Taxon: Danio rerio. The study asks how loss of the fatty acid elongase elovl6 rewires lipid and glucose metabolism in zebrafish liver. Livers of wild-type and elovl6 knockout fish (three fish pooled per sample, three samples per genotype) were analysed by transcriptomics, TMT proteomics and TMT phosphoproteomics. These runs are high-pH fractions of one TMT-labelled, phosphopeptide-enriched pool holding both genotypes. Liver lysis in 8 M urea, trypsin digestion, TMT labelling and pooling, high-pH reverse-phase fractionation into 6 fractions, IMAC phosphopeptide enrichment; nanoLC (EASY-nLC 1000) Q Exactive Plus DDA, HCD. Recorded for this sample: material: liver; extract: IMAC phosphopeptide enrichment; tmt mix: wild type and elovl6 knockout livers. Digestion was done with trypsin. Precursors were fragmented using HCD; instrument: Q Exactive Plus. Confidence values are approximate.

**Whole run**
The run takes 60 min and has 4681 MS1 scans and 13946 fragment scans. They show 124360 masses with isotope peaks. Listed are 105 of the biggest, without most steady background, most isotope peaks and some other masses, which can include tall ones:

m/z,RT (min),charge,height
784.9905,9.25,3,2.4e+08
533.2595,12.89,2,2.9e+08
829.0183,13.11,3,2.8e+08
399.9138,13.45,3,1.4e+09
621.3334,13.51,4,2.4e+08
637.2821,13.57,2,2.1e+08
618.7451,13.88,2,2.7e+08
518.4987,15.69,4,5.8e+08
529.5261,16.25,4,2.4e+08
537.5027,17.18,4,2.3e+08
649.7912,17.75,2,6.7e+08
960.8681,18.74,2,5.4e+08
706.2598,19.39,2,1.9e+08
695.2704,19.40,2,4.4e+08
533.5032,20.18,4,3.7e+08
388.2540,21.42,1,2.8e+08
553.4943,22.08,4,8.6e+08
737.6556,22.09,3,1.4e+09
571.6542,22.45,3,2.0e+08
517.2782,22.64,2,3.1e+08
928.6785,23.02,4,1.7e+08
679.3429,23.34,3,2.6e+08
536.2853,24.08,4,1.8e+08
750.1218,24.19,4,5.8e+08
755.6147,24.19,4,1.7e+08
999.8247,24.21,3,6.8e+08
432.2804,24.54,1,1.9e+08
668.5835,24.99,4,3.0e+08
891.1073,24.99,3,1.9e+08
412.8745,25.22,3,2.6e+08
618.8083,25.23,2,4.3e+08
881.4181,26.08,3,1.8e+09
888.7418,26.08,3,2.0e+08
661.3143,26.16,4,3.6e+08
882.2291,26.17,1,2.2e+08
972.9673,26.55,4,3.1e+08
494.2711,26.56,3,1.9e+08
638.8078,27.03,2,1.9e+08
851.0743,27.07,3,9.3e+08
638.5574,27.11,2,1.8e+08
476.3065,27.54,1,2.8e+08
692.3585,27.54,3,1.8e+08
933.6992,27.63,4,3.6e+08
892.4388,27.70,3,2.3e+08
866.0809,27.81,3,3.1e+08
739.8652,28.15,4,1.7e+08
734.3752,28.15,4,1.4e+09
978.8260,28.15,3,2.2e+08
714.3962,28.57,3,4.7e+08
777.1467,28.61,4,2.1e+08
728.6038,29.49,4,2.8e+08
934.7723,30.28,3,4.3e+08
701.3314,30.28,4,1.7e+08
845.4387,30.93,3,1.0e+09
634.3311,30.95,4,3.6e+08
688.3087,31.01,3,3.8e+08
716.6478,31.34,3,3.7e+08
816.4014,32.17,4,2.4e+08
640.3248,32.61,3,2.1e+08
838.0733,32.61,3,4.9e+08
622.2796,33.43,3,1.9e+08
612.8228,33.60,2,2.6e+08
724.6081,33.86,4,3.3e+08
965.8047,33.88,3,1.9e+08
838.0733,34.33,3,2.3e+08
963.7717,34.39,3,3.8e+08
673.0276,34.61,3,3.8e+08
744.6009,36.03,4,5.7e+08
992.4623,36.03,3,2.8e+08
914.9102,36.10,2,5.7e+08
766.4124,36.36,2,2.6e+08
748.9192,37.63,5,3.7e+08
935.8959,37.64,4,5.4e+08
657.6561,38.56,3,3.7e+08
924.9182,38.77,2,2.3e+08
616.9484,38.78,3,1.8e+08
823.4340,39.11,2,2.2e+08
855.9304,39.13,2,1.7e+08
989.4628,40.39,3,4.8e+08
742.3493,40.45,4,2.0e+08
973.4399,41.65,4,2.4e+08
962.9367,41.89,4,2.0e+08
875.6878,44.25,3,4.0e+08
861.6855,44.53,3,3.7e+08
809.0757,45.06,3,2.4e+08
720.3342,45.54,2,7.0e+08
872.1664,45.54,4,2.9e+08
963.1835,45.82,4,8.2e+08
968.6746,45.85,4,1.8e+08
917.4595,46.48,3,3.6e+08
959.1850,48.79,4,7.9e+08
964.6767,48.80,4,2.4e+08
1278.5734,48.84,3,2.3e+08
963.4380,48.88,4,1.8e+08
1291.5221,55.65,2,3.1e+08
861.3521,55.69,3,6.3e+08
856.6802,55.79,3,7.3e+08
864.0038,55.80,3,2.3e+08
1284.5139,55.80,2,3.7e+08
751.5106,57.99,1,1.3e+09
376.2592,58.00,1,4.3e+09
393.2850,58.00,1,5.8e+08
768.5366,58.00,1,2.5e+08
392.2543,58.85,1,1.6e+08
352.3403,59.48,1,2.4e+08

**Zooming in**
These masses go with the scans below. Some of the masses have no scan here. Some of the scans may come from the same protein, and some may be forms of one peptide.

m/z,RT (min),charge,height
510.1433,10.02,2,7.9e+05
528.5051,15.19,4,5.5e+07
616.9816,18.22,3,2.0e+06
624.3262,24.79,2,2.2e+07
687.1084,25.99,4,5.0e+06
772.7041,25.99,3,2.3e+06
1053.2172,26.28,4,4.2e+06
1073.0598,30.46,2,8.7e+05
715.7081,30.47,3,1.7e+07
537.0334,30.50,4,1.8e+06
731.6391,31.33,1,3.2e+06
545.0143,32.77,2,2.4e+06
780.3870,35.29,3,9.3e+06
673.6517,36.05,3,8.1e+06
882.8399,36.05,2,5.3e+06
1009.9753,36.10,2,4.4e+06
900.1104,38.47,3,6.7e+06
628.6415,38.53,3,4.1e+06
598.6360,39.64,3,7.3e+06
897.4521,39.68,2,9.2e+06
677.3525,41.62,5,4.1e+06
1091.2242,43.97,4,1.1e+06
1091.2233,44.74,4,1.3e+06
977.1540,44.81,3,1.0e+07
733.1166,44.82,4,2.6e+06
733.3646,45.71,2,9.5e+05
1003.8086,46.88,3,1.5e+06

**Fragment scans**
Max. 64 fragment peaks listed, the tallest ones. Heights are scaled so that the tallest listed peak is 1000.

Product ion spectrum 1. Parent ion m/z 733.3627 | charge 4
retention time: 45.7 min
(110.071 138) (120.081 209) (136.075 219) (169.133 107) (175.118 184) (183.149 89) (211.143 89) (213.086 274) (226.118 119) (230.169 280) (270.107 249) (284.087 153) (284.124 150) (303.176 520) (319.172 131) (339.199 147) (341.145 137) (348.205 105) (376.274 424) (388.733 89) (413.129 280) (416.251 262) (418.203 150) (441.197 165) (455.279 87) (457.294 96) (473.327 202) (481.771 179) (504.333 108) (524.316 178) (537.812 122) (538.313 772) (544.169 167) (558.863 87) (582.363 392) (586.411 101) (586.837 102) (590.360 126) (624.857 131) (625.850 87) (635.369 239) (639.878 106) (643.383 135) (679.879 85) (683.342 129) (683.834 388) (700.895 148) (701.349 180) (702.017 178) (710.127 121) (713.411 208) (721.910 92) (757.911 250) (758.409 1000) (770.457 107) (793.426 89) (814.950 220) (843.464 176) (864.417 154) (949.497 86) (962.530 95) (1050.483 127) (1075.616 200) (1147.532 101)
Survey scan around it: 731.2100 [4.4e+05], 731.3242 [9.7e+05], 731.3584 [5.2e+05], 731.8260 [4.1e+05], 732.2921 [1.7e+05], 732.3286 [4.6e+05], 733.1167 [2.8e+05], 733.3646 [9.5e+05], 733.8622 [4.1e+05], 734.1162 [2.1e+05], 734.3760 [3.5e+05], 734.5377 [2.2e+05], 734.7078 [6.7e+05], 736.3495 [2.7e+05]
Candidate sequences: {"(tmt)-EK(tmt)DMIPLN(deam)DIGPDAYS(ph)TIDQR": "probable"}
Source protein: Catenin delta-1 isoform X3 (ctnnd1, A0AC58JST6)
Fragment matches:
  136.08 imm Y
  175.12 y1
  183.15 internal IP-CO
  211.14 internal IP
  213.09 internal PD
  230.17 tag ion
  270.11 internal GPD
  284.12 internal PDA
  303.18 y2
  341.15 internal GPDA
  416.25 b3++
  418.20 y3
  441.20 internal PLN(deam)D
  481.77 b4++
  538.31 b5++
  586.84 b6++
  643.38 b7++
  700.90 b8++
  701.35 y6-H3PO4
  758.41 b9++
  814.95 b10++
  843.46 b11++
  864.42 y7-H3PO4
  949.50 b13++
  962.53 b4
  1075.62 b5
  1147.53 y10-H3PO4

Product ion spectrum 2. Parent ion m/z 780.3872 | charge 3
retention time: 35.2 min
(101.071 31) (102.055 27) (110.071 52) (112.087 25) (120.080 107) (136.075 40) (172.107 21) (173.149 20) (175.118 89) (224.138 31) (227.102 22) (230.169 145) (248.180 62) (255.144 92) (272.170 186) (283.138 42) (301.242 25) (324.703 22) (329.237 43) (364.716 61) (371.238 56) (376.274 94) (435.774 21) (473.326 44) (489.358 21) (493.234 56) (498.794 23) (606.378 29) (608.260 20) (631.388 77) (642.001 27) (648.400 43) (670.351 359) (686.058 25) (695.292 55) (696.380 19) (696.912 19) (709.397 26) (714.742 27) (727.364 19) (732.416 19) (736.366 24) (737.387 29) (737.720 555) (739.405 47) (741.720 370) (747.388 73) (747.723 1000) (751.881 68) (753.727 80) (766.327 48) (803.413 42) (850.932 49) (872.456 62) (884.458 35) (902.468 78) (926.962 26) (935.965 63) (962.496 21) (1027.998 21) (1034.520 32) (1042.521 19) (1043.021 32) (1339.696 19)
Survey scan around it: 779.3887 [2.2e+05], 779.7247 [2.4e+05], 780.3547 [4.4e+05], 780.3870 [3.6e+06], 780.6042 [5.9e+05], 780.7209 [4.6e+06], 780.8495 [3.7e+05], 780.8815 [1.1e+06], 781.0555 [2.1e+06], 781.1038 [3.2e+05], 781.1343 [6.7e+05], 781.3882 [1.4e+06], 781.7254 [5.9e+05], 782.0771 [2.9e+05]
Candidate sequences: {"(tmt)-VYRPPPGPMDYPTS(ph)TVPR": "possible", "(tmt)-VYRPPPGPMDYPTST(ph)VPR": "unlikely", "(tmt)-VYRPPPGPMDYPT(ph)STVPR": "unlikely"}
Same sequence; the site is what is uncertain.
Source protein: Catenin delta-1 isoform X3 (ctnnd1, A0AC58JST6)
Fragment matches (first sequence):
  112.09 imm R-NH3
  136.08 imm Y
  175.12 y1
  230.17 tag ion
  255.14 y2-NH3
  272.17 y2
  301.24 a1
  324.70 b3++
  329.24 b1
  364.72 b4-NH3++
  371.24 y3
  498.79 b7++
  648.40 b3
  670.35 b10++
  739.41 y7-H3PO4
  747.72 parent-H3PO4+++
  751.88 b11++
  850.93 b13++
  902.47 y8-H3PO4
  935.97 b15-H3PO4++
  1339.70 b10

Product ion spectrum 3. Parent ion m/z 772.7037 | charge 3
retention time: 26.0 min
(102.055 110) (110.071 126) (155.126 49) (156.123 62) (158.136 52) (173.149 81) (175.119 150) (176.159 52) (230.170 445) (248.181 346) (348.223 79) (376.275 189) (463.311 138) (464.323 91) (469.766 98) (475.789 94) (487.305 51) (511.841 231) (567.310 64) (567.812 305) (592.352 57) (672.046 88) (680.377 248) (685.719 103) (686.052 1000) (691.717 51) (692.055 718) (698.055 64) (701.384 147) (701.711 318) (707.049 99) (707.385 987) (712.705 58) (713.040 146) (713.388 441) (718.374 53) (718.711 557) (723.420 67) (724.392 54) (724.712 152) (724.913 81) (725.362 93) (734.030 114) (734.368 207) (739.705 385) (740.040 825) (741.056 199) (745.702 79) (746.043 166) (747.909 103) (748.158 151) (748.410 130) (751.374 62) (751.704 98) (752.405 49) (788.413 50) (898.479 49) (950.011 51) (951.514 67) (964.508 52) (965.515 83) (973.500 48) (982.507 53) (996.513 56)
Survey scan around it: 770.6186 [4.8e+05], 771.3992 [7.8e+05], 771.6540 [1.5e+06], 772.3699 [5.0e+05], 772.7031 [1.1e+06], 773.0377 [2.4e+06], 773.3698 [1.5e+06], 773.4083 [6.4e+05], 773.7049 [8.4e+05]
Candidate sequences: no confident match

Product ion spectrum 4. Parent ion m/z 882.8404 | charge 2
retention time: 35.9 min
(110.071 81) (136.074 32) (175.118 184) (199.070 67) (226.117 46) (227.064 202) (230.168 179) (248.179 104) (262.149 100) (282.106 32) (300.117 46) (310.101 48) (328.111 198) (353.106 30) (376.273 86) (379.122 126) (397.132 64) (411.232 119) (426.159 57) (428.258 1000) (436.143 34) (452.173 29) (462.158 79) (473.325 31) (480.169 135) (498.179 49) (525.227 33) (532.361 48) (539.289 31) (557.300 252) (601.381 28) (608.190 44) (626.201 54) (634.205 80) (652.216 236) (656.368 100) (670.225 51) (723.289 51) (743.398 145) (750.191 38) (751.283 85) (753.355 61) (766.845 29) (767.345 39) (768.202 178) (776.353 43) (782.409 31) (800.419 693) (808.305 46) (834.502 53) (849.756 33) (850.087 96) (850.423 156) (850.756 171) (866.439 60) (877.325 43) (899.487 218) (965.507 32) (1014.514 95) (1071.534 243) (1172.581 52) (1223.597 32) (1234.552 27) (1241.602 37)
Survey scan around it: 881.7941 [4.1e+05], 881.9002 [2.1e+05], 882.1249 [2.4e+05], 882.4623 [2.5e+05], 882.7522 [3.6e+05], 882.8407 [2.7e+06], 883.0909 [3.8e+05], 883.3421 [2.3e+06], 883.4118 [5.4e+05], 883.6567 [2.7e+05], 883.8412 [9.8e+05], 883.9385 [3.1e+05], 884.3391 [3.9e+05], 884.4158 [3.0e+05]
Candidate sequences: {"(ac)-S(ph)DTS(ph)TGDVGSVEPGVR": "likely", "(ac)-SDT(ph)S(ph)TGDVGSVEPGVR": "unlikely"}
Same sequence; the site is what is uncertain.
Source protein: Scaffold attachment factor B1 isoform X1 (safb, A0AC58IDS4)
Fragment matches (first sequence):
  175.12 y1
  227.06 b2-H3PO4
  328.11 b3-H3PO4
  411.23 y4-NH3
  428.26 y4
  539.29 y5-H2O
  557.30 y5
  656.37 y6
  743.40 y7
  768.20 b7-H3PO4
  782.41 y8-H2O
  800.42 y8
  899.49 y9
  1014.51 y10
  1071.53 y11
  1172.58 y12
  1241.60 y13-H3PO4

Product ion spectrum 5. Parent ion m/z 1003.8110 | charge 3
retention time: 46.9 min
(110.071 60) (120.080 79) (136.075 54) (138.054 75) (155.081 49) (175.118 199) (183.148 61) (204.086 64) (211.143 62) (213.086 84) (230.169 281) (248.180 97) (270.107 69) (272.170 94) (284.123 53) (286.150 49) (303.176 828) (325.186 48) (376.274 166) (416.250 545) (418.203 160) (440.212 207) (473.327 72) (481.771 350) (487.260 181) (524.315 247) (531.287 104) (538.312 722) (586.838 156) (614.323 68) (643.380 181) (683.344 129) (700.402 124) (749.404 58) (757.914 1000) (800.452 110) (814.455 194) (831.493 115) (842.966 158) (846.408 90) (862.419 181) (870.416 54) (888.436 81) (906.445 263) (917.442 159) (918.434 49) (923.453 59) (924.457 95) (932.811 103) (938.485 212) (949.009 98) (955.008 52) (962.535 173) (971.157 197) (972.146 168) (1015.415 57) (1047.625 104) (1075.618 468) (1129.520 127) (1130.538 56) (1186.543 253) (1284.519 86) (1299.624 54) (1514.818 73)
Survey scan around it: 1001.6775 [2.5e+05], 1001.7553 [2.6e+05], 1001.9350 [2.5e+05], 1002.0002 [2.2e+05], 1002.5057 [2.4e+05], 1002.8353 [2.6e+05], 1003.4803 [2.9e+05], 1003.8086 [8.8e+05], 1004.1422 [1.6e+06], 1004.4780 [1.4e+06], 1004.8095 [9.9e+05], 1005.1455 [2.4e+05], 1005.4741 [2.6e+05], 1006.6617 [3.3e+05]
Against scan 1, the neutral mass is about 78.99 Da heavier. The peaks in common include scan 1's b4++, b5, b5++, b6++, b7++, y1, y2 and y3.
Candidate sequences: {"(tmt)-EK(tmt)DMIPLNDIGPDAYS(ph)T(ph)IDQR": "likely", "(tmt)-EK(tmt)DMIPLNDIGPDAY(ph)ST(ph)IDQR": "unlikely", "(tmt)-EK(tmt)DMIPLNDIGPDAY(ph)S(ph)TIDQR": "unlikely"}
Same sequence; the site is what is uncertain.
Source protein: Catenin delta-1 isoform X3 (ctnnd1, A0AC58JST6)
Fragment matches (first sequence):
  136.08 imm Y
  155.08 internal GP
  175.12 y1
  183.15 internal IP-CO
  211.14 internal IP
  213.09 internal PD
  230.17 tag ion
  270.11 internal GPD
  284.12 internal PDA
  286.15 y2-NH3
  303.18 y2
  325.19 internal PLN
  416.25 b3++
  418.20 y3
  440.21 internal PLND
  481.77 b4++
  531.29 y4
  538.31 b5++
  586.84 b6++
  614.32 y5-H3PO4
  643.38 b7++
  700.40 b8++
  749.40 b9-NH3++
  757.91 b9++
  814.46 b10++
  831.49 b3
  842.97 b11++
  949.01 b13++
  962.54 b4
  1015.42 y8-H3PO4
  1047.63 a5
  1075.62 b5
  1284.52 y11-H3PO4
  1514.82 b9

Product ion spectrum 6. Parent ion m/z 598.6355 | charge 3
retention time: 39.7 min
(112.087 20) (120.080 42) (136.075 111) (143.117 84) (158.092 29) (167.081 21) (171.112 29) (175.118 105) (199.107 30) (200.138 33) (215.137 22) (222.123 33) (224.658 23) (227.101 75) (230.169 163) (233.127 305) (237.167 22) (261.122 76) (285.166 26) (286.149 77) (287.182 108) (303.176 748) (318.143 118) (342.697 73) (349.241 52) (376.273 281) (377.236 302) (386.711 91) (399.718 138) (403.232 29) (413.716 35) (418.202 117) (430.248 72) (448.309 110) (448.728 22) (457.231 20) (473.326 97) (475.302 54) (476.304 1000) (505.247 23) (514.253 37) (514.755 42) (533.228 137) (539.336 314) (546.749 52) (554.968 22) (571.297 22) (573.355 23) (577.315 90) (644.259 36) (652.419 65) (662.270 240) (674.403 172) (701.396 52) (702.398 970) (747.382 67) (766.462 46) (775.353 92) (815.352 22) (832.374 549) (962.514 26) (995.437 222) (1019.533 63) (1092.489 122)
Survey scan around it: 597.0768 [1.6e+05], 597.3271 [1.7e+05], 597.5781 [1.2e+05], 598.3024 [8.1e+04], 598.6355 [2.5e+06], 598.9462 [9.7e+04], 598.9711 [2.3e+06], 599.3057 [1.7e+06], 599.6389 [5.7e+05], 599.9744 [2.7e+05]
Candidate sequences: {"(tmt)-FVPEPYGLEDDQR": "confident"}
Source protein: Catenin delta-1 isoform X3 (ctnnd1, A0AC58JST6)
Fragment matches:
  112.09 imm R-NH3
  120.08 imm F
  136.08 imm Y
  143.12 internal GL-CO
  158.09 y1-NH3
  171.11 internal GL
  175.12 y1
  199.11 internal PE-CO
  227.10 internal PE
  230.17 tag ion
  233.13 internal PY-CO
  261.12 internal PY
  285.17 y2-H2O
  286.15 y2-NH3
  303.18 y2
  318.14 internal PYG
  349.24 a1
  377.24 b1
  418.20 y3
  448.31 a2
  476.30 b2
  533.23 y4
  546.75 y9++
  573.36 b3
  644.26 y5-H2O
  662.27 y5
  674.40 a4
  702.40 b4
  775.35 y6
  815.35 y7-NH3
  832.37 y7
  962.51 b6
  995.44 y8
  1019.53 b7
  1092.49 y9

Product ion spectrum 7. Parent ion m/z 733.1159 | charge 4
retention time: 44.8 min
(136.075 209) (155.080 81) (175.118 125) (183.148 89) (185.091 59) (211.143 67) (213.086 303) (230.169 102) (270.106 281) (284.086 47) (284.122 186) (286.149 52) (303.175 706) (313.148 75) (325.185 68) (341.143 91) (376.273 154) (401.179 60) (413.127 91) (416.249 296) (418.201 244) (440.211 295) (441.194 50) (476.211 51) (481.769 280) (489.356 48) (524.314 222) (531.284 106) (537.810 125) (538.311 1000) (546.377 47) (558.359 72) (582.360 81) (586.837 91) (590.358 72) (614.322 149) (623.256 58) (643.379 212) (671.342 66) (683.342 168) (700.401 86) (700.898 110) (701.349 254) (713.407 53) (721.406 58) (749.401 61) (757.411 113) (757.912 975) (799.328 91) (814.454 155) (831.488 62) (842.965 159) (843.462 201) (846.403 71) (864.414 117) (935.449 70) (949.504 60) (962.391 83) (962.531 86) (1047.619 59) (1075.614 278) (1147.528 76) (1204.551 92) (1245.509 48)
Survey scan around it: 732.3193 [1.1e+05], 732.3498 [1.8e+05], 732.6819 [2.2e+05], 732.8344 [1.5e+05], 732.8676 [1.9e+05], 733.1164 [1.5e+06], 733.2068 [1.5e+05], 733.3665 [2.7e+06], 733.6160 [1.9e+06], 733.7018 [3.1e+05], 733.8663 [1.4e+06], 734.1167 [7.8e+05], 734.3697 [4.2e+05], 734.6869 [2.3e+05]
Against scan 1, the neutral mass is about 0.99 Da lighter. Shared peaks include that scan's b4++, b5, b5++, b6++, b7++, y1, y2 and y3. Shifted by that mass, divided by the ion's charge: scan 1's b8++ to 700.40, b9++ to 757.91, b10++ to 814.45, b11++ to 842.97.
Candidate sequences: {"(tmt)-EK(tmt)DMIPLNDIGPDAYST(ph)IDQR": "probable", "(tmt)-EK(tmt)DMIPLNDIGPDAYS(ph)TIDQR": "unlikely"}
Same sequence; the site is what is uncertain.
Source protein: Catenin delta-1 isoform X3 (ctnnd1, A0AC58JST6)
Fragment matches (first sequence):
  136.08 imm Y
  155.08 internal GP
  175.12 y1
  183.15 internal IP-CO
  185.09 internal PD-CO
  211.14 internal IP
  213.09 internal PD
  230.17 tag ion
  270.11 internal GPD
  284.12 internal PDA
  286.15 y2-NH3
  303.18 y2
  325.19 internal PLN
  341.14 internal GPDA
  401.18 y3-NH3
  416.25 b3++
  418.20 y3
  440.21 internal PLND
  481.77 b4++
  531.28 y4
  538.31 b5++
  586.84 b6++
  614.32 y5-H3PO4
  623.26 y10++
  643.38 b7++
  700.40 b8++
  700.90 b8++ 13C
  701.35 y6-H3PO4
  749.40 b9-NH3++
  757.91 b9++
  799.33 y6
  814.45 b10++
  831.49 b3
  842.97 b11++
  843.46 b11++ 13C
  864.41 y7-H3PO4
  935.45 y8-H3PO4
  962.39 y7
  962.53 b4
  1047.62 a5
  1075.61 b5
  1147.53 y10-H3PO4
  1204.55 y11-H3PO4
  1245.51 y10

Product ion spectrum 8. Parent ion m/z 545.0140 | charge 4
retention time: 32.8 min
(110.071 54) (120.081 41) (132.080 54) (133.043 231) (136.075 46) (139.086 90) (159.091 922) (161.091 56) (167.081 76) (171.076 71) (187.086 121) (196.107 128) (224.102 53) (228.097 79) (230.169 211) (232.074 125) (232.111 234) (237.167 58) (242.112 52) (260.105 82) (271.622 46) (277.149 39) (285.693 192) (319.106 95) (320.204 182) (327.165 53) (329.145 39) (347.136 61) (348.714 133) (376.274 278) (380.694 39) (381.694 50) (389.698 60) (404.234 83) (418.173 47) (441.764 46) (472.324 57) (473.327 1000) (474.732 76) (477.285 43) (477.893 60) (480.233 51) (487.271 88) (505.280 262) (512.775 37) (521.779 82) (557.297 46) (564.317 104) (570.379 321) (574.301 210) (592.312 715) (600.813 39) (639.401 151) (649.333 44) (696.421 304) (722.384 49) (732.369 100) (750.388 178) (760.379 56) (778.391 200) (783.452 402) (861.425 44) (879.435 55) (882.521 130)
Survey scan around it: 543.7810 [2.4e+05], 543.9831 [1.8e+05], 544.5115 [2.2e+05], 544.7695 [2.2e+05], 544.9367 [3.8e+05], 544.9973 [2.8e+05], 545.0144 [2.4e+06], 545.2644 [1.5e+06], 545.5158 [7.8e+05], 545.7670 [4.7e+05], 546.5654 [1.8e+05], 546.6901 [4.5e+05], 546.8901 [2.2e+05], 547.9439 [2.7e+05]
Candidate sequences: unknown

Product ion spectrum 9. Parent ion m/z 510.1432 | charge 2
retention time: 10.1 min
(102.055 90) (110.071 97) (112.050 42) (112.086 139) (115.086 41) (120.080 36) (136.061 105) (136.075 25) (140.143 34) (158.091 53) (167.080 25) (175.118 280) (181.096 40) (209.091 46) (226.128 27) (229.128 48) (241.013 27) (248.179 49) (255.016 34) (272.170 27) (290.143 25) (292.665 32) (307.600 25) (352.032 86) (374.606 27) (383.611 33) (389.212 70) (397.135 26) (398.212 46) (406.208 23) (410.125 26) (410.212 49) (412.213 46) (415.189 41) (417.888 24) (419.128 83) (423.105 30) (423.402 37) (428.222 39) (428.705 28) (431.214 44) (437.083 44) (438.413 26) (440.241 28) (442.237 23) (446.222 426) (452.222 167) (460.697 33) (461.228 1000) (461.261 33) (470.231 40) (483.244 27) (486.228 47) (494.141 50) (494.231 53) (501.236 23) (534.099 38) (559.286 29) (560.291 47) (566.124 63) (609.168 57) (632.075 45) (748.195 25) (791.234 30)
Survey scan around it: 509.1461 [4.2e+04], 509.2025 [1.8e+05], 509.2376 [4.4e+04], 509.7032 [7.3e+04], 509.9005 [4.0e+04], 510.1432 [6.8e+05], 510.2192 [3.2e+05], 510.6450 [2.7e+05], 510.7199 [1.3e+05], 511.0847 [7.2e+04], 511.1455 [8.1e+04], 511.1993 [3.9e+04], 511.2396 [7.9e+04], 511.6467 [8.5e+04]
Candidate sequences: unknown

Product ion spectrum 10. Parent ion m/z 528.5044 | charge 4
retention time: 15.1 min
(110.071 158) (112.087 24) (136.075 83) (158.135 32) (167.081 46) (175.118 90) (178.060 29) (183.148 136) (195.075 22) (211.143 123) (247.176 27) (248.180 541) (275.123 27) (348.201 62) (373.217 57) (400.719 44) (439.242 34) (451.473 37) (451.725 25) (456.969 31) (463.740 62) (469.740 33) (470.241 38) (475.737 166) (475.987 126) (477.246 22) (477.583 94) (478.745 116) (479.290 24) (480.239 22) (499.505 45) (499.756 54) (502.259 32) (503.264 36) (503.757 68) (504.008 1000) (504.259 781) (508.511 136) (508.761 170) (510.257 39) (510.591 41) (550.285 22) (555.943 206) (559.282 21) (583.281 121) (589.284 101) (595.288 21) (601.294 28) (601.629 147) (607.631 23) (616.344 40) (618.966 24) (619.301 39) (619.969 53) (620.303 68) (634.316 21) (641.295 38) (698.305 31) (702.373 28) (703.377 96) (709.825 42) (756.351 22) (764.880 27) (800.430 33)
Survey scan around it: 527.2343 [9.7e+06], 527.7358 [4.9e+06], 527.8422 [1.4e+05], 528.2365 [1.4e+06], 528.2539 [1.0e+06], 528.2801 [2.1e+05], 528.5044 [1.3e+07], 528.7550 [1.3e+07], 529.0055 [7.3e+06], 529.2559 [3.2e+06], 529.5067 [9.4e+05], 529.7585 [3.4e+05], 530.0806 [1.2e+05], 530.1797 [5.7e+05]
Candidate sequences: {"(tmt)-QMNEYTGEEPSLAEQR": "possible"}
Source protein: non-specific serine/threonine protein kinase (kalrna, A0A8M6Z2L7), if the peptide is right
Fragment matches:
  112.09 imm R-NH3
  136.08 imm Y
  175.12 y1
  400.72 y7++
  503.26 y4
  616.34 y5
  703.38 y6
  800.43 y7

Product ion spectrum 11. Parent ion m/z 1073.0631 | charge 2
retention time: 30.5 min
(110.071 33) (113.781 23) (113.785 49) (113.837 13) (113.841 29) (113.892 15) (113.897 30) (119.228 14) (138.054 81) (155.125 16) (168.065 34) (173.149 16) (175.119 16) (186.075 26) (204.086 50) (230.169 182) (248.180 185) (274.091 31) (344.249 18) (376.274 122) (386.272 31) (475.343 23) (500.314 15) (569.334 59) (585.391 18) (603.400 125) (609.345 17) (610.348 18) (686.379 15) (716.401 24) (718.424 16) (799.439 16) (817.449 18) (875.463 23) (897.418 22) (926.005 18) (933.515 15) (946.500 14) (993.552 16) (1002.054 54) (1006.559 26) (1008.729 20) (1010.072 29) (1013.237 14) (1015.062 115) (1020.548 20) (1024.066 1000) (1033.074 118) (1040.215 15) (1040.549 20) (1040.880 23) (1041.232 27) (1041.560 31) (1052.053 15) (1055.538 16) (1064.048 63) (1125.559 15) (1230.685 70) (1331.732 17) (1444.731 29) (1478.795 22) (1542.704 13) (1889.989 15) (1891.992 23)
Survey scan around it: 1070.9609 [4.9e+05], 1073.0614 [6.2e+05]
Candidate sequences: {"(tmt)-RNS(ph)FTPLSSQDQVK(tmt)": "confident"}
Source protein: 6-phosphofructo-2-kinase/fructose-2, 6-bisphosphatase 2a isoform X3 (pfkfb2a, A0AC58IJA5)
Fragment matches:
  230.17 tag ion
  376.27 y1
  386.27 b1
  475.34 y2
  500.31 b2
  569.33 b3-H3PO4
  585.39 y3-H2O
  603.40 y3
  716.40 b4-H3PO4
  718.42 y4
  817.45 b5-H3PO4
  897.42 b5-H2O
  933.52 y6
  1020.55 y7
  1024.07 parent-H3PO4++
  1064.05 parent-H2O++
  1125.56 b7
  1230.69 y9
  1331.73 y10
  1444.73 b11-H3PO4
  1478.80 y11
  1542.70 b11

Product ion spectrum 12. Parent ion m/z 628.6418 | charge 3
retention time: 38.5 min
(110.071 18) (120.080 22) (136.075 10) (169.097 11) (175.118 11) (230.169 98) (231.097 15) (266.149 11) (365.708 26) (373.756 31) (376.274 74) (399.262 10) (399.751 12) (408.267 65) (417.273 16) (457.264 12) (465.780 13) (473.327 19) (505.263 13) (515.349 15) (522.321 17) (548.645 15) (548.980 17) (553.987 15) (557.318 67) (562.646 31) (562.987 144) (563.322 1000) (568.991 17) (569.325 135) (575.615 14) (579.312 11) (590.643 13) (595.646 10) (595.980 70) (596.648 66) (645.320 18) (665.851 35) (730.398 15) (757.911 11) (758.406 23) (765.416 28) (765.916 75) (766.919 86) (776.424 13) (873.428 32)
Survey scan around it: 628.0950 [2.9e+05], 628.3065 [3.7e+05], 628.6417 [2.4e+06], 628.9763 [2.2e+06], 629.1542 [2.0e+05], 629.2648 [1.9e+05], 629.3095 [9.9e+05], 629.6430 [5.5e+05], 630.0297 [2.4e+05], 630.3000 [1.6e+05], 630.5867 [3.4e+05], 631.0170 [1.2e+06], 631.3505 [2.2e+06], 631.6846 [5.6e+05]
Candidate sequences: {"(tmt)-GSMAS(ph)LDS(ph)TLRK(tmt)": "probable"}
Source protein: Catenin delta-1 isoform X3 (ctnnd1, A0AC58JST6)
Fragment matches:
  230.17 tag ion
  373.76 y4++
  376.27 y1
  408.27 y5-H3PO4++
  457.26 y5++
  465.78 y6-H3PO4++
  505.26 b3
  515.35 y2-NH3
  522.32 y7-H3PO4++
  595.98 parent-H3PO4+++
  645.32 b5-H3PO4
  758.41 b6-H3PO4
  873.43 b7-H3PO4

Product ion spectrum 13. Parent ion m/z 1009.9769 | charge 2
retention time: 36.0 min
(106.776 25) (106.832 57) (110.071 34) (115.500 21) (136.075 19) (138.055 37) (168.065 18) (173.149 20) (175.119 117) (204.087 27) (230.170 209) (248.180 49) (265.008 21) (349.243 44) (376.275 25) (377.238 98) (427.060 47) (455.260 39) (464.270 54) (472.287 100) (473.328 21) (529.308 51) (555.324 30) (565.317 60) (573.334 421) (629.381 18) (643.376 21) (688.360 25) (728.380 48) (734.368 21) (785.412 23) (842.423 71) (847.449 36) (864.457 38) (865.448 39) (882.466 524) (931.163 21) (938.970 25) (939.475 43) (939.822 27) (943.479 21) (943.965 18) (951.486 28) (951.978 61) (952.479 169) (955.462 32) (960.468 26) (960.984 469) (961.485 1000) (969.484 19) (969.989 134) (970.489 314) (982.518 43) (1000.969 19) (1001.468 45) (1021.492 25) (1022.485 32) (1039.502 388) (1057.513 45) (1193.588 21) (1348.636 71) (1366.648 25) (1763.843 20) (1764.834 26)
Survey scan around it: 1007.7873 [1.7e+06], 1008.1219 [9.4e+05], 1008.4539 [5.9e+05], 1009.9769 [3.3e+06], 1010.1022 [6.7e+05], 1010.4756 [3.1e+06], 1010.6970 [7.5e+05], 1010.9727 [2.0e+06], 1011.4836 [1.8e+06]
Candidate sequences: {"(tmt)-FSTYNQS(ph)PPDTPSLR": "confident"}
Source protein: Rho family-interacting cell polarization regulator 1 isoform X1 (ripor1, A0A8M9PM75)
Fragment matches:
  136.08 imm Y
  175.12 y1
  230.17 tag ion
  349.24 a1
  377.24 b1
  455.26 y4-NH3
  464.27 b2
  472.29 y4
  555.32 y5-H2O
  565.32 b3
  573.33 y5
  688.36 y6
  728.38 b4
  785.41 y7
  842.42 b5
  864.46 y8-H2O
  865.45 y8-NH3
  882.47 y8
  951.49 y9-H3PO4
  952.48 b6-H2O
  960.98 parent-H3PO4++
  961.49 parent-H3PO4++ 13C
  970.49 b6
  1000.97 parent-H2O++
  1001.47 parent-NH3++
  1039.50 b7-H3PO4
  1193.59 y11-H3PO4
  1348.64 b10-H3PO4

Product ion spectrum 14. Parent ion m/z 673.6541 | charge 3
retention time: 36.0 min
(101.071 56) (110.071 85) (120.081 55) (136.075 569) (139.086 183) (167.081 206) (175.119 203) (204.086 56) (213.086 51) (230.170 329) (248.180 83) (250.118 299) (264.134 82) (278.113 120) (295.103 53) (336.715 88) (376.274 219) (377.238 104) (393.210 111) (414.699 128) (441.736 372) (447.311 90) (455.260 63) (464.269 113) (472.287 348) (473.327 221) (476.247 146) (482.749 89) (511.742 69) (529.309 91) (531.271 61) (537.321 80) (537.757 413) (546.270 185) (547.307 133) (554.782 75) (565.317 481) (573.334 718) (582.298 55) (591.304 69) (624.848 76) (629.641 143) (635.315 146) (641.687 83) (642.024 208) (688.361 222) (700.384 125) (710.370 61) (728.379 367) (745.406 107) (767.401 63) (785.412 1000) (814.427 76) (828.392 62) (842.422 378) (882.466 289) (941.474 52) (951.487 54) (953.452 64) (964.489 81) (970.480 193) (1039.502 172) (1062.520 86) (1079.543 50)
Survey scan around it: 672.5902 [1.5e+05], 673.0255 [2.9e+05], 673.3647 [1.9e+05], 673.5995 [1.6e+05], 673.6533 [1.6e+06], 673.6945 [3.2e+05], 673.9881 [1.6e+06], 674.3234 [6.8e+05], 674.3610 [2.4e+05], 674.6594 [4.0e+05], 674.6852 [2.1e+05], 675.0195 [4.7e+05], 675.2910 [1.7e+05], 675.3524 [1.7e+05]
The same neutral mass as scan 13, in a different charge state and at about the same time. Recurring here: that scan's b5, b6, y1, y4, y5, y6, y7 and y8.
Candidate sequences: {"(tmt)-FSTYNQS(ph)PPDTPSLR": "confident"}
Source protein: Rho family-interacting cell polarization regulator 1 isoform X1 (ripor1, A0A8M9PM75)
Fragment matches:
  101.07 imm Q
  120.08 imm F
  136.08 imm Y
  175.12 y1
  213.09 internal PD
  230.17 tag ion
  250.12 internal YN-CO
  278.11 internal YN
  377.24 b1
  393.21 y7++
  441.74 y8++
  455.26 y4-NH3
  464.27 b2
  472.29 y4
  476.25 y9-H3PO4++
  537.32 a3
  547.31 b3-H2O
  565.32 b3
  573.33 y5
  688.36 y6
  700.38 a4
  710.37 b4-H2O
  728.38 b4
  767.40 y7-H2O
  785.41 y7
  814.43 a5
  842.42 b5
  882.47 y8
  951.49 y9-H3PO4
  953.45 b6-NH3
  970.48 b6
  1039.50 b7-H3PO4
  1079.54 y10-H3PO4

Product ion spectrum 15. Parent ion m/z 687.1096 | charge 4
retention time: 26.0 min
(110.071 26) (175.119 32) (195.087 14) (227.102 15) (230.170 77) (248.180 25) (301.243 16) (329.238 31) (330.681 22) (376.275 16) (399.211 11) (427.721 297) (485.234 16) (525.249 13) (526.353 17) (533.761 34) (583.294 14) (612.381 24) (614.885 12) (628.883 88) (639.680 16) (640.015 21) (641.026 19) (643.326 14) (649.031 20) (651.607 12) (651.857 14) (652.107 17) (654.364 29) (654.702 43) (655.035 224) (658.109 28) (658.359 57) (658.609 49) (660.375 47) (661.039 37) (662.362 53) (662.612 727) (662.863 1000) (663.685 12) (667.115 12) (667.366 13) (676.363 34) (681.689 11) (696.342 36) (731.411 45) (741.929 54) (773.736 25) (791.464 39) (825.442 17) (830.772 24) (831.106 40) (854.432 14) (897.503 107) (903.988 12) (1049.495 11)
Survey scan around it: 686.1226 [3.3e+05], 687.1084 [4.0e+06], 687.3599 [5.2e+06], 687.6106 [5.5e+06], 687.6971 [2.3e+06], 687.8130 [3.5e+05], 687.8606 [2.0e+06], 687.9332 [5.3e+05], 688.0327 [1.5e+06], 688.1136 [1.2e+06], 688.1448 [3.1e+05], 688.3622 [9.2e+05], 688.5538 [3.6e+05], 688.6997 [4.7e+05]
Candidate sequences: {"(tmt)-VTTEAPAK(tmt)PEVPNGHPRYS(ph)R via the M+1 peak": "likely"}
Source protein: Rho family-interacting cell polarization regulator 1 isoform X1 (ripor1, A0A8M9PM75), if the peptide is right
Fragment matches:
  110.07 imm H
  175.12 y1
  230.17 tag ion
  301.24 a1
  329.24 b1
  330.68 y5-H3PO4++
  399.21 y6-H3PO4++
  427.72 y7-H3PO4++
  526.35 internal PAK(tmt)
  628.88 b8++
  660.38 b4
  662.36 parent-H3PO4++++
  662.61 parent-H3PO4++++ 13C
  662.86 parent-H3PO4++++ 13C2
  731.41 b5
  741.93 b10++
  791.46 b11++
  854.43 y7-H3PO4

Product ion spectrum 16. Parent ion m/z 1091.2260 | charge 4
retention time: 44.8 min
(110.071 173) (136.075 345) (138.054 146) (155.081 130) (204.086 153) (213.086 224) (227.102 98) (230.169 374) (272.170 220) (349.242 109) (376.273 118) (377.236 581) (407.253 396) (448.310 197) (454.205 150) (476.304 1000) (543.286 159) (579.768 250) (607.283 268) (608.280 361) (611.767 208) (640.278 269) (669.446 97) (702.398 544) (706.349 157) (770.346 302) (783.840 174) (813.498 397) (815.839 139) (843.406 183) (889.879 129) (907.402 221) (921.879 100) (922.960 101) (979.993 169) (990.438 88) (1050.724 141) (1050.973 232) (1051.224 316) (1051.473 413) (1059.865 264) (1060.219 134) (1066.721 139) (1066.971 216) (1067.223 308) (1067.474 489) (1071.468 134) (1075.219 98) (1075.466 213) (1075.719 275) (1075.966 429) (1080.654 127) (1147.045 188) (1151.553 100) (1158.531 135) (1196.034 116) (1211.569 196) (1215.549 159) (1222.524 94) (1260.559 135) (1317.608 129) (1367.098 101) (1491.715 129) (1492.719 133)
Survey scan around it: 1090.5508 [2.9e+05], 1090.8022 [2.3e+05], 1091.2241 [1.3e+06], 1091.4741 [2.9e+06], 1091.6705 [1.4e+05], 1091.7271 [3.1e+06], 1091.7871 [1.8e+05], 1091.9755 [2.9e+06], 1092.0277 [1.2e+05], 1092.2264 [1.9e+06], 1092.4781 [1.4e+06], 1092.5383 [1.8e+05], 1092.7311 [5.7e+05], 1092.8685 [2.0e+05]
Relative to scan 6, the neutral mass is about 2567.99 Da heavier. Shared peaks include scan 6's b1, b2 and b4.
Candidate sequences: {"(tmt)-FVPEPYGLEDDQRS(ph)LGYDEPDYGMGPAM(ox)HYSTM(ox)PR": "probable"}
Source protein: Catenin delta-1 isoform X3 (ctnnd1, A0AC58JST6)
Fragment matches:
  110.07 imm H
  136.08 imm Y
  155.08 internal GP
  213.09 internal PD
  227.10 internal PE
  230.17 tag ion
  272.17 y2
  349.24 a1
  377.24 b1
  448.31 a2
  454.21 y7++
  476.30 b2
  543.29 y5-CH4SO
  579.77 y10-CH4SO++
  607.28 y5
  608.28 y11-CH4SO++
  611.77 y10++
  640.28 y11++
  702.40 b4
  706.35 y6-CH4SO
  770.35 y6
  783.84 y14-CH4SO++
  815.84 y14++
  843.41 y7-CH4SO
  889.88 y16-CH4SO++
  907.40 y7
  921.88 y16++
  990.44 y8-CH4SO
  1066.72 parent-H3PO4++++
  1066.97 parent-H3PO4++++ 13C
  1067.22 parent-H3PO4++++ 13C2
  1067.47 parent-H3PO4++++ 13C3
  1075.22 parent-CH4SO++++
  1075.47 parent-CH4SO++++ 13C
  1075.72 parent-CH4SO++++ 13C2
  1075.97 parent-CH4SO++++ 13C3
  1147.05 b18-H3PO4++
  1158.53 y10-CH4SO
  1196.03 b18++
  1211.57 b19-H3PO4++
  1215.55 y11-CH4SO
  1222.52 y10
  1260.56 b19++
  1317.61 b21-H3PO4++
  1491.72 b11
  1492.72 b11 13C

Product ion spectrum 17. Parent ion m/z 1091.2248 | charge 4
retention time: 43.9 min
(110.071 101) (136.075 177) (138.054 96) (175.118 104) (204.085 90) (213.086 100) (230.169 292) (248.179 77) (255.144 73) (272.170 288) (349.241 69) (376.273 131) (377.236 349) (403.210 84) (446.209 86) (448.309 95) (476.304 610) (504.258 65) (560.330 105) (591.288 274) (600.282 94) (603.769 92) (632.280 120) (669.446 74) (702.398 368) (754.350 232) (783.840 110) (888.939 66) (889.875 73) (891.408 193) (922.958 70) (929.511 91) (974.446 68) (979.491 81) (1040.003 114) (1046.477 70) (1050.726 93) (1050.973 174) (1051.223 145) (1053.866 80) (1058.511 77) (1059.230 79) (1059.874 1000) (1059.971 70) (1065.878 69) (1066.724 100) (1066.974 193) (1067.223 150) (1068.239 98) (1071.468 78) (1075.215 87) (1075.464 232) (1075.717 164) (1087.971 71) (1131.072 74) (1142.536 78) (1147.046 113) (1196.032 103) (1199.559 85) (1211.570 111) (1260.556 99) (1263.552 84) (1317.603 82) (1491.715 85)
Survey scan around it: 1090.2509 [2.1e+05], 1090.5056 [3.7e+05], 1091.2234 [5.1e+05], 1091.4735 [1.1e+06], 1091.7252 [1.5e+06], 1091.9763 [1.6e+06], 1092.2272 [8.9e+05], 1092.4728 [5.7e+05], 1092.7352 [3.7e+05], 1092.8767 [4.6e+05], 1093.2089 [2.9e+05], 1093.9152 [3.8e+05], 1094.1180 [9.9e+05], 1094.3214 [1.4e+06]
Same precursor as scan 16. A modification may sit on another residue here, which would move the fragments between the two sites. The peaks in common include scan 16's b1, b2, b4, b11, b18++, b19++ and y2.
Candidate sequences: {"(tmt)-FVPEPYGLEDDQRS(ph)LGYDEPDYGM(ox)GPAM(ox)HYSTMPR": "confident"}
Source protein: Catenin delta-1 isoform X3 (ctnnd1, A0AC58JST6)
Fragment matches:
  110.07 imm H
  136.08 imm Y
  175.12 y1
  213.09 internal PD
  230.17 tag ion
  255.14 y2-NH3
  272.17 y2
  349.24 a1
  377.24 b1
  403.21 y3
  446.21 y7++
  448.31 a2
  476.30 b2
  504.26 y4
  591.29 y5
  600.28 y11-CH4SO++
  603.77 y10++
  632.28 y11++
  702.40 b4
  754.35 y6
  891.41 y7
  974.45 y8-CH4SO
  979.49 b15-H3PO4++
  1066.72 parent-H3PO4++++
  1066.97 parent-H3PO4++++ 13C
  1067.22 parent-H3PO4++++ 13C2
  1075.22 parent-CH4SO++++
  1075.46 parent-CH4SO++++ 13C
  1075.72 parent-CH4SO++++ 13C2
  1142.54 y10-CH4SO
  1147.05 b18-H3PO4++
  1196.03 b18++
  1199.56 y11-CH4SO
  1211.57 b19-H3PO4++
  1260.56 b19++
  1263.55 y11
  1317.60 b21-H3PO4++
  1491.72 b11

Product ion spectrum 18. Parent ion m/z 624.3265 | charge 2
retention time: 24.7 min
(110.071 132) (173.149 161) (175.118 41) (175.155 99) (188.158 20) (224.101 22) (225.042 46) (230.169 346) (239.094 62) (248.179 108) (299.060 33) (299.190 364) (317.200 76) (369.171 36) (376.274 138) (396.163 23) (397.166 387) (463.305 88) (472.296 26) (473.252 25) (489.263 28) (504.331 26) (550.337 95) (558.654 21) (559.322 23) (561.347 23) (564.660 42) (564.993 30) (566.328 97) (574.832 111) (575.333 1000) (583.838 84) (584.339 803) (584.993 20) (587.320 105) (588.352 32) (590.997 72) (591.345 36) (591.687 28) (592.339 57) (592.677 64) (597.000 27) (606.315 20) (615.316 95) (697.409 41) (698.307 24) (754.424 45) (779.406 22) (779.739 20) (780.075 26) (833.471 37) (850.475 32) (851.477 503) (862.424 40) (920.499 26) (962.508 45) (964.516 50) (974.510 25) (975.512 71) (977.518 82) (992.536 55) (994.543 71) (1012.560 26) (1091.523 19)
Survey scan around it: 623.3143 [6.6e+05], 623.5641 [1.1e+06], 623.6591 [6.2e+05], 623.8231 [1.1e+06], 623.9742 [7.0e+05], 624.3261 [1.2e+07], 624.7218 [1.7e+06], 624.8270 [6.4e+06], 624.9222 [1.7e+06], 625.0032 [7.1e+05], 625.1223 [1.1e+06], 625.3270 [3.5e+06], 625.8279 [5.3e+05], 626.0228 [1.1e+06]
Candidate sequences: {"(tmt)-S(ph)PGFSSK(tmt)": "confident"}
Source protein: Plakophilin 3b (pkp3b, F1QWE6)
Fragment matches:
  230.17 tag ion
  369.17 a1
  376.27 y1
  397.17 b1
  463.31 y2
  550.34 y3
  575.33 parent-H3PO4++
  615.32 parent-H2O++
  697.41 y4
  698.31 b4
  754.42 y5
  833.47 y6-H2O
  851.48 y6

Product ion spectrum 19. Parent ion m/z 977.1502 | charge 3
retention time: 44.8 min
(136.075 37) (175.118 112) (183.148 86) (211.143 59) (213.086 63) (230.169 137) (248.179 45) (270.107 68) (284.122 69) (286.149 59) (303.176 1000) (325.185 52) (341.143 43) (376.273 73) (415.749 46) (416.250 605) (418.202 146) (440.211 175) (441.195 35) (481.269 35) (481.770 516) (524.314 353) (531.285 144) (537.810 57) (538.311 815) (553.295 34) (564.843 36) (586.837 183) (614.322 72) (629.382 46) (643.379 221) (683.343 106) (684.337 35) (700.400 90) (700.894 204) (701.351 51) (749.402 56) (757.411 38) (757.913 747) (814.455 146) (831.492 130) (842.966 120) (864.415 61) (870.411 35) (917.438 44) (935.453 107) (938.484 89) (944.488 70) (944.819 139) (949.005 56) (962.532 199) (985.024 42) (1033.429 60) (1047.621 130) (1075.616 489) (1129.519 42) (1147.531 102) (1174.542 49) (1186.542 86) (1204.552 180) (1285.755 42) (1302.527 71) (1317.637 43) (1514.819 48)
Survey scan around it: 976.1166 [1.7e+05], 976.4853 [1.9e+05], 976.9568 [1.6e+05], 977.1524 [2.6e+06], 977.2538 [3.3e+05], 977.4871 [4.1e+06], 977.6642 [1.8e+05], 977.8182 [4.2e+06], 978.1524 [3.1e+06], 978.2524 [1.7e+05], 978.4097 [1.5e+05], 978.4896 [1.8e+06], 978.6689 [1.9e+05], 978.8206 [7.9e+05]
The same neutral mass as scan 7, at another charge and at about the same time. Shared peaks include scan 7's b8++, b9++, b10++, b11++, y1, y2, y3 and y4.
Candidate sequences: {"(tmt)-EK(tmt)DMIPLNDIGPDAYST(ph)IDQR": "likely", "(tmt)-EK(tmt)DMIPLNDIGPDAYS(ph)TIDQR": "unlikely"}
Same sequence; the site is what is uncertain.
Source protein: Catenin delta-1 isoform X3 (ctnnd1, A0AC58JST6)
Fragment matches (first sequence):
  136.08 imm Y
  175.12 y1
  183.15 internal IP-CO
  211.14 internal IP
  213.09 internal PD
  230.17 tag ion
  270.11 internal GPD
  284.12 internal PDA
  286.15 y2-NH3
  303.18 y2
  325.19 internal PLN
  341.14 internal GPDA
  416.25 b3++
  418.20 y3
  440.21 internal PLND
  481.77 b4++
  531.29 y4
  538.31 b5++
  553.30 internal PLNDI
  586.84 b6++
  614.32 y5-H3PO4
  643.38 b7++
  700.40 b8++
  701.35 y6-H3PO4
  749.40 b9-NH3++
  757.91 b9++
  814.46 b10++
  831.49 b3
  842.97 b11++
  864.42 y7-H3PO4
  935.45 y8-H3PO4
  944.49 parent-H3PO4+++
  944.82 parent-H3PO4+++ 13C
  949.01 b13++
  962.53 b4
  1033.43 y8
  1047.62 a5
  1075.62 b5
  1147.53 y10-H3PO4
  1204.55 y11-H3PO4
  1285.76 b7
  1302.53 y11
  1317.64 y12-H3PO4
  1514.82 b9

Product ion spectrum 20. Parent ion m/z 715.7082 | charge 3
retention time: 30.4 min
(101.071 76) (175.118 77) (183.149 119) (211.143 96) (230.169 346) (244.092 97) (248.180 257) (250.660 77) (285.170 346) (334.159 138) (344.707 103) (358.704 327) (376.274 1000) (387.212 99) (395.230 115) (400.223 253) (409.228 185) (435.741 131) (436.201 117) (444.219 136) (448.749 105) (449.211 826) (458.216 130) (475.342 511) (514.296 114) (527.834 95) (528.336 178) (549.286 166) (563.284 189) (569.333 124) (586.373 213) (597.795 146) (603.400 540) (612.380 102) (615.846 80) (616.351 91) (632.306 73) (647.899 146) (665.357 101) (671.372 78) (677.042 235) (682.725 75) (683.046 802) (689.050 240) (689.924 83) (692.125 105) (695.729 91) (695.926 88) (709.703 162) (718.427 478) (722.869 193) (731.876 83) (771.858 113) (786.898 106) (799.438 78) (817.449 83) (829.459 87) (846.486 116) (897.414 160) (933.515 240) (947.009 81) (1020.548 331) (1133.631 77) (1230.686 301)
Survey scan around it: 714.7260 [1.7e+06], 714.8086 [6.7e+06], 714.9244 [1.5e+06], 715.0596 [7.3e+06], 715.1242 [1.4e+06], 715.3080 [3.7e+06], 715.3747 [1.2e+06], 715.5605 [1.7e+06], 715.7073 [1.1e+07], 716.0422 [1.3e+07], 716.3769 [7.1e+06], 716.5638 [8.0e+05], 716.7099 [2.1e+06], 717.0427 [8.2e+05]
Same neutral mass as scan 11, at another charge and at about the same time. Shared peaks include that scan's y1, y2, y3, y4, y6, y7 and y9.
Candidate sequences: {"(tmt)-RNS(ph)FTPLSSQDQVK(tmt)": "confident"}
Source protein: 6-phosphofructo-2-kinase/fructose-2, 6-bisphosphatase 2a isoform X3 (pfkfb2a, A0AC58IJA5)
Fragment matches:
  101.07 imm Q
  183.15 internal PL-CO
  211.14 internal PL
  230.17 tag ion
  244.09 internal QD
  250.66 b2++
  285.17 b3-H3PO4++
  334.16 b3++
  358.70 b4-H3PO4++
  376.27 y1
  409.23 b5-H3PO4++
  449.21 b5-H2O++
  458.22 b5++
  475.34 y2
  514.30 b7-H3PO4++
  563.28 b7++
  569.33 b3-H3PO4
  586.37 y3-NH3
  597.80 b8-H2O++
  603.40 y3
  615.85 y9++
  616.35 y9++ 13C
  665.36 b10-H3PO4++
  683.05 parent-H3PO4+++
  709.70 parent-H2O+++
  718.43 y4
  722.87 b11-H3PO4++
  771.86 b11++
  786.90 b12-H3PO4++
  817.45 b5-H3PO4
  829.46 y5-NH3
  846.49 y5
  897.41 b5-H2O
  933.52 y6
  1020.55 y7
  1133.63 y8
  1230.69 y9

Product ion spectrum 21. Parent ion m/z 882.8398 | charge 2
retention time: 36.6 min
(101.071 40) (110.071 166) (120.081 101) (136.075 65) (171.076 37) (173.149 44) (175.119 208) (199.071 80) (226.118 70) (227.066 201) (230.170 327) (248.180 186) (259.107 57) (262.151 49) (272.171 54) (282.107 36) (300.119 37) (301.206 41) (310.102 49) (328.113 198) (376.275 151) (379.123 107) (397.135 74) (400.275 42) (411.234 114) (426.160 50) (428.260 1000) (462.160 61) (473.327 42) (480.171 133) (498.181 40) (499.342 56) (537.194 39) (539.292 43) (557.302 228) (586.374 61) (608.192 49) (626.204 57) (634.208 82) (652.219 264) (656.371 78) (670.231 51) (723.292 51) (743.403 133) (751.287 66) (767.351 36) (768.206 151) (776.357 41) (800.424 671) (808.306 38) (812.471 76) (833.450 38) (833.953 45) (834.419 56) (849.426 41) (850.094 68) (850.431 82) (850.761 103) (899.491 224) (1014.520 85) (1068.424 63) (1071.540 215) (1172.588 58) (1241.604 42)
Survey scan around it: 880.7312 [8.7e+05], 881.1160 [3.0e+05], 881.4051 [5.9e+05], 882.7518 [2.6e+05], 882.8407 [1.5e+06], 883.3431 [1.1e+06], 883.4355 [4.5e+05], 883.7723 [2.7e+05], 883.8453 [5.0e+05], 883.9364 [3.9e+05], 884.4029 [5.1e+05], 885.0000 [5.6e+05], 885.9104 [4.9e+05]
Candidate sequences: {"(ac)-S(ph)DTS(ph)TGDVGSVEPGVR": "likely", "(ac)-SDT(ph)S(ph)TGDVGSVEPGVR": "unlikely"}
Same sequence; the site is what is uncertain.
Source protein: Scaffold attachment factor B1 isoform X1 (safb, A0AC58IDS4)
Fragment matches (first sequence):
  175.12 y1
  227.07 b2-H3PO4
  328.11 b3-H3PO4
  411.23 y4-NH3
  428.26 y4
  539.29 y5-H2O
  557.30 y5
  656.37 y6
  743.40 y7
  768.21 b7-H3PO4
  800.42 y8
  899.49 y9
  1014.52 y10
  1071.54 y11
  1172.59 y12
  1241.60 y13-H3PO4

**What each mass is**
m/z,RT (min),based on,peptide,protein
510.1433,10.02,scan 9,no label,-
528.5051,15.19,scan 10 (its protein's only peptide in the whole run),(tmt)-QMNEYTGEEPSLAEQR (only a guess),"kalrna, if the peptide is right (rests on one peptide)"
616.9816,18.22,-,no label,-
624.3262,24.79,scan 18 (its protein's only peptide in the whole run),(tmt)-S(ph)PGFSSK(tmt),pkp3b (rests on one peptide)
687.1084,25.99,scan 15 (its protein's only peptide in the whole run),(tmt)-VTTEAPAK(tmt)PEVPNGHPRYS(ph)R via the M+1 peak (uncertain),"ripor1, if the peptide is right (rests on one peptide)"
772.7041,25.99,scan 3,no label,-
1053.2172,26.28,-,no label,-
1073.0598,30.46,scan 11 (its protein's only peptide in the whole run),(tmt)-RNS(ph)FTPLSSQDQVK(tmt),pfkfb2a (rests on one peptide)
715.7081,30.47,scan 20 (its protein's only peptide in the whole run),(tmt)-RNS(ph)FTPLSSQDQVK(tmt),pfkfb2a (rests on one peptide)
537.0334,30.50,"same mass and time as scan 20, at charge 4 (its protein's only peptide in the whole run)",(tmt)-RNS(ph)FTPLSSQDQVK(tmt),pfkfb2a (rests on one peptide)
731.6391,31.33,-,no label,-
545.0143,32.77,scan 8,no label,-
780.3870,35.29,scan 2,(tmt)-VYRPPPGPMDYPTS(ph)TVPR (site uncertain),ctnnd1
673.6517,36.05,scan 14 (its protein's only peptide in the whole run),(tmt)-FSTYNQS(ph)PPDTPSLR,ripor1 (rests on one peptide)
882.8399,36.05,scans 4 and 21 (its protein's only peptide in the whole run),(ac)-S(ph)DTS(ph)TGDVGSVEPGVR (site uncertain),safb (rests on one peptide)
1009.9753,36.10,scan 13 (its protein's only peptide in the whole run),(tmt)-FSTYNQS(ph)PPDTPSLR,ripor1 (rests on one peptide)
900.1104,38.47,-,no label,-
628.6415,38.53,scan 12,(tmt)-GSMAS(ph)LDS(ph)TLRK(tmt),ctnnd1
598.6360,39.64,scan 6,(tmt)-FVPEPYGLEDDQR,ctnnd1
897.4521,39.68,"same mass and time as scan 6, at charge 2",(tmt)-FVPEPYGLEDDQR,ctnnd1
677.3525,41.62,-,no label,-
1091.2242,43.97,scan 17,(tmt)-FVPEPYGLEDDQRS(ph)LGYDEPDYGM(ox)GPAM(ox)HYSTMPR,ctnnd1
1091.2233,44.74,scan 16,(tmt)-FVPEPYGLEDDQRS(ph)LGYDEPDYGMGPAM(ox)HYSTM(ox)PR,ctnnd1
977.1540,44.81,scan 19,(tmt)-EK(tmt)DMIPLNDIGPDAYST(ph)IDQR (site uncertain),ctnnd1
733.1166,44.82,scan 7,(tmt)-EK(tmt)DMIPLNDIGPDAYST(ph)IDQR (site uncertain),ctnnd1
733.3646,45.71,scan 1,(tmt)-EK(tmt)DMIPLN(deam)DIGPDAYS(ph)TIDQR,ctnnd1
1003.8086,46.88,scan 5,(tmt)-EK(tmt)DMIPLNDIGPDAYS(ph)T(ph)IDQR (site uncertain),ctnnd1

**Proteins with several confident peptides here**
- Scans 1, 2, 5, 6, 7, 12, 16, 17 and 19: 5 peptides of Catenin delta-1 isoform X3 (ctnnd1, A0AC58JST6). These scans cover residues 157-174, 254-288, 333-344 and 873-893 of its 931 residues.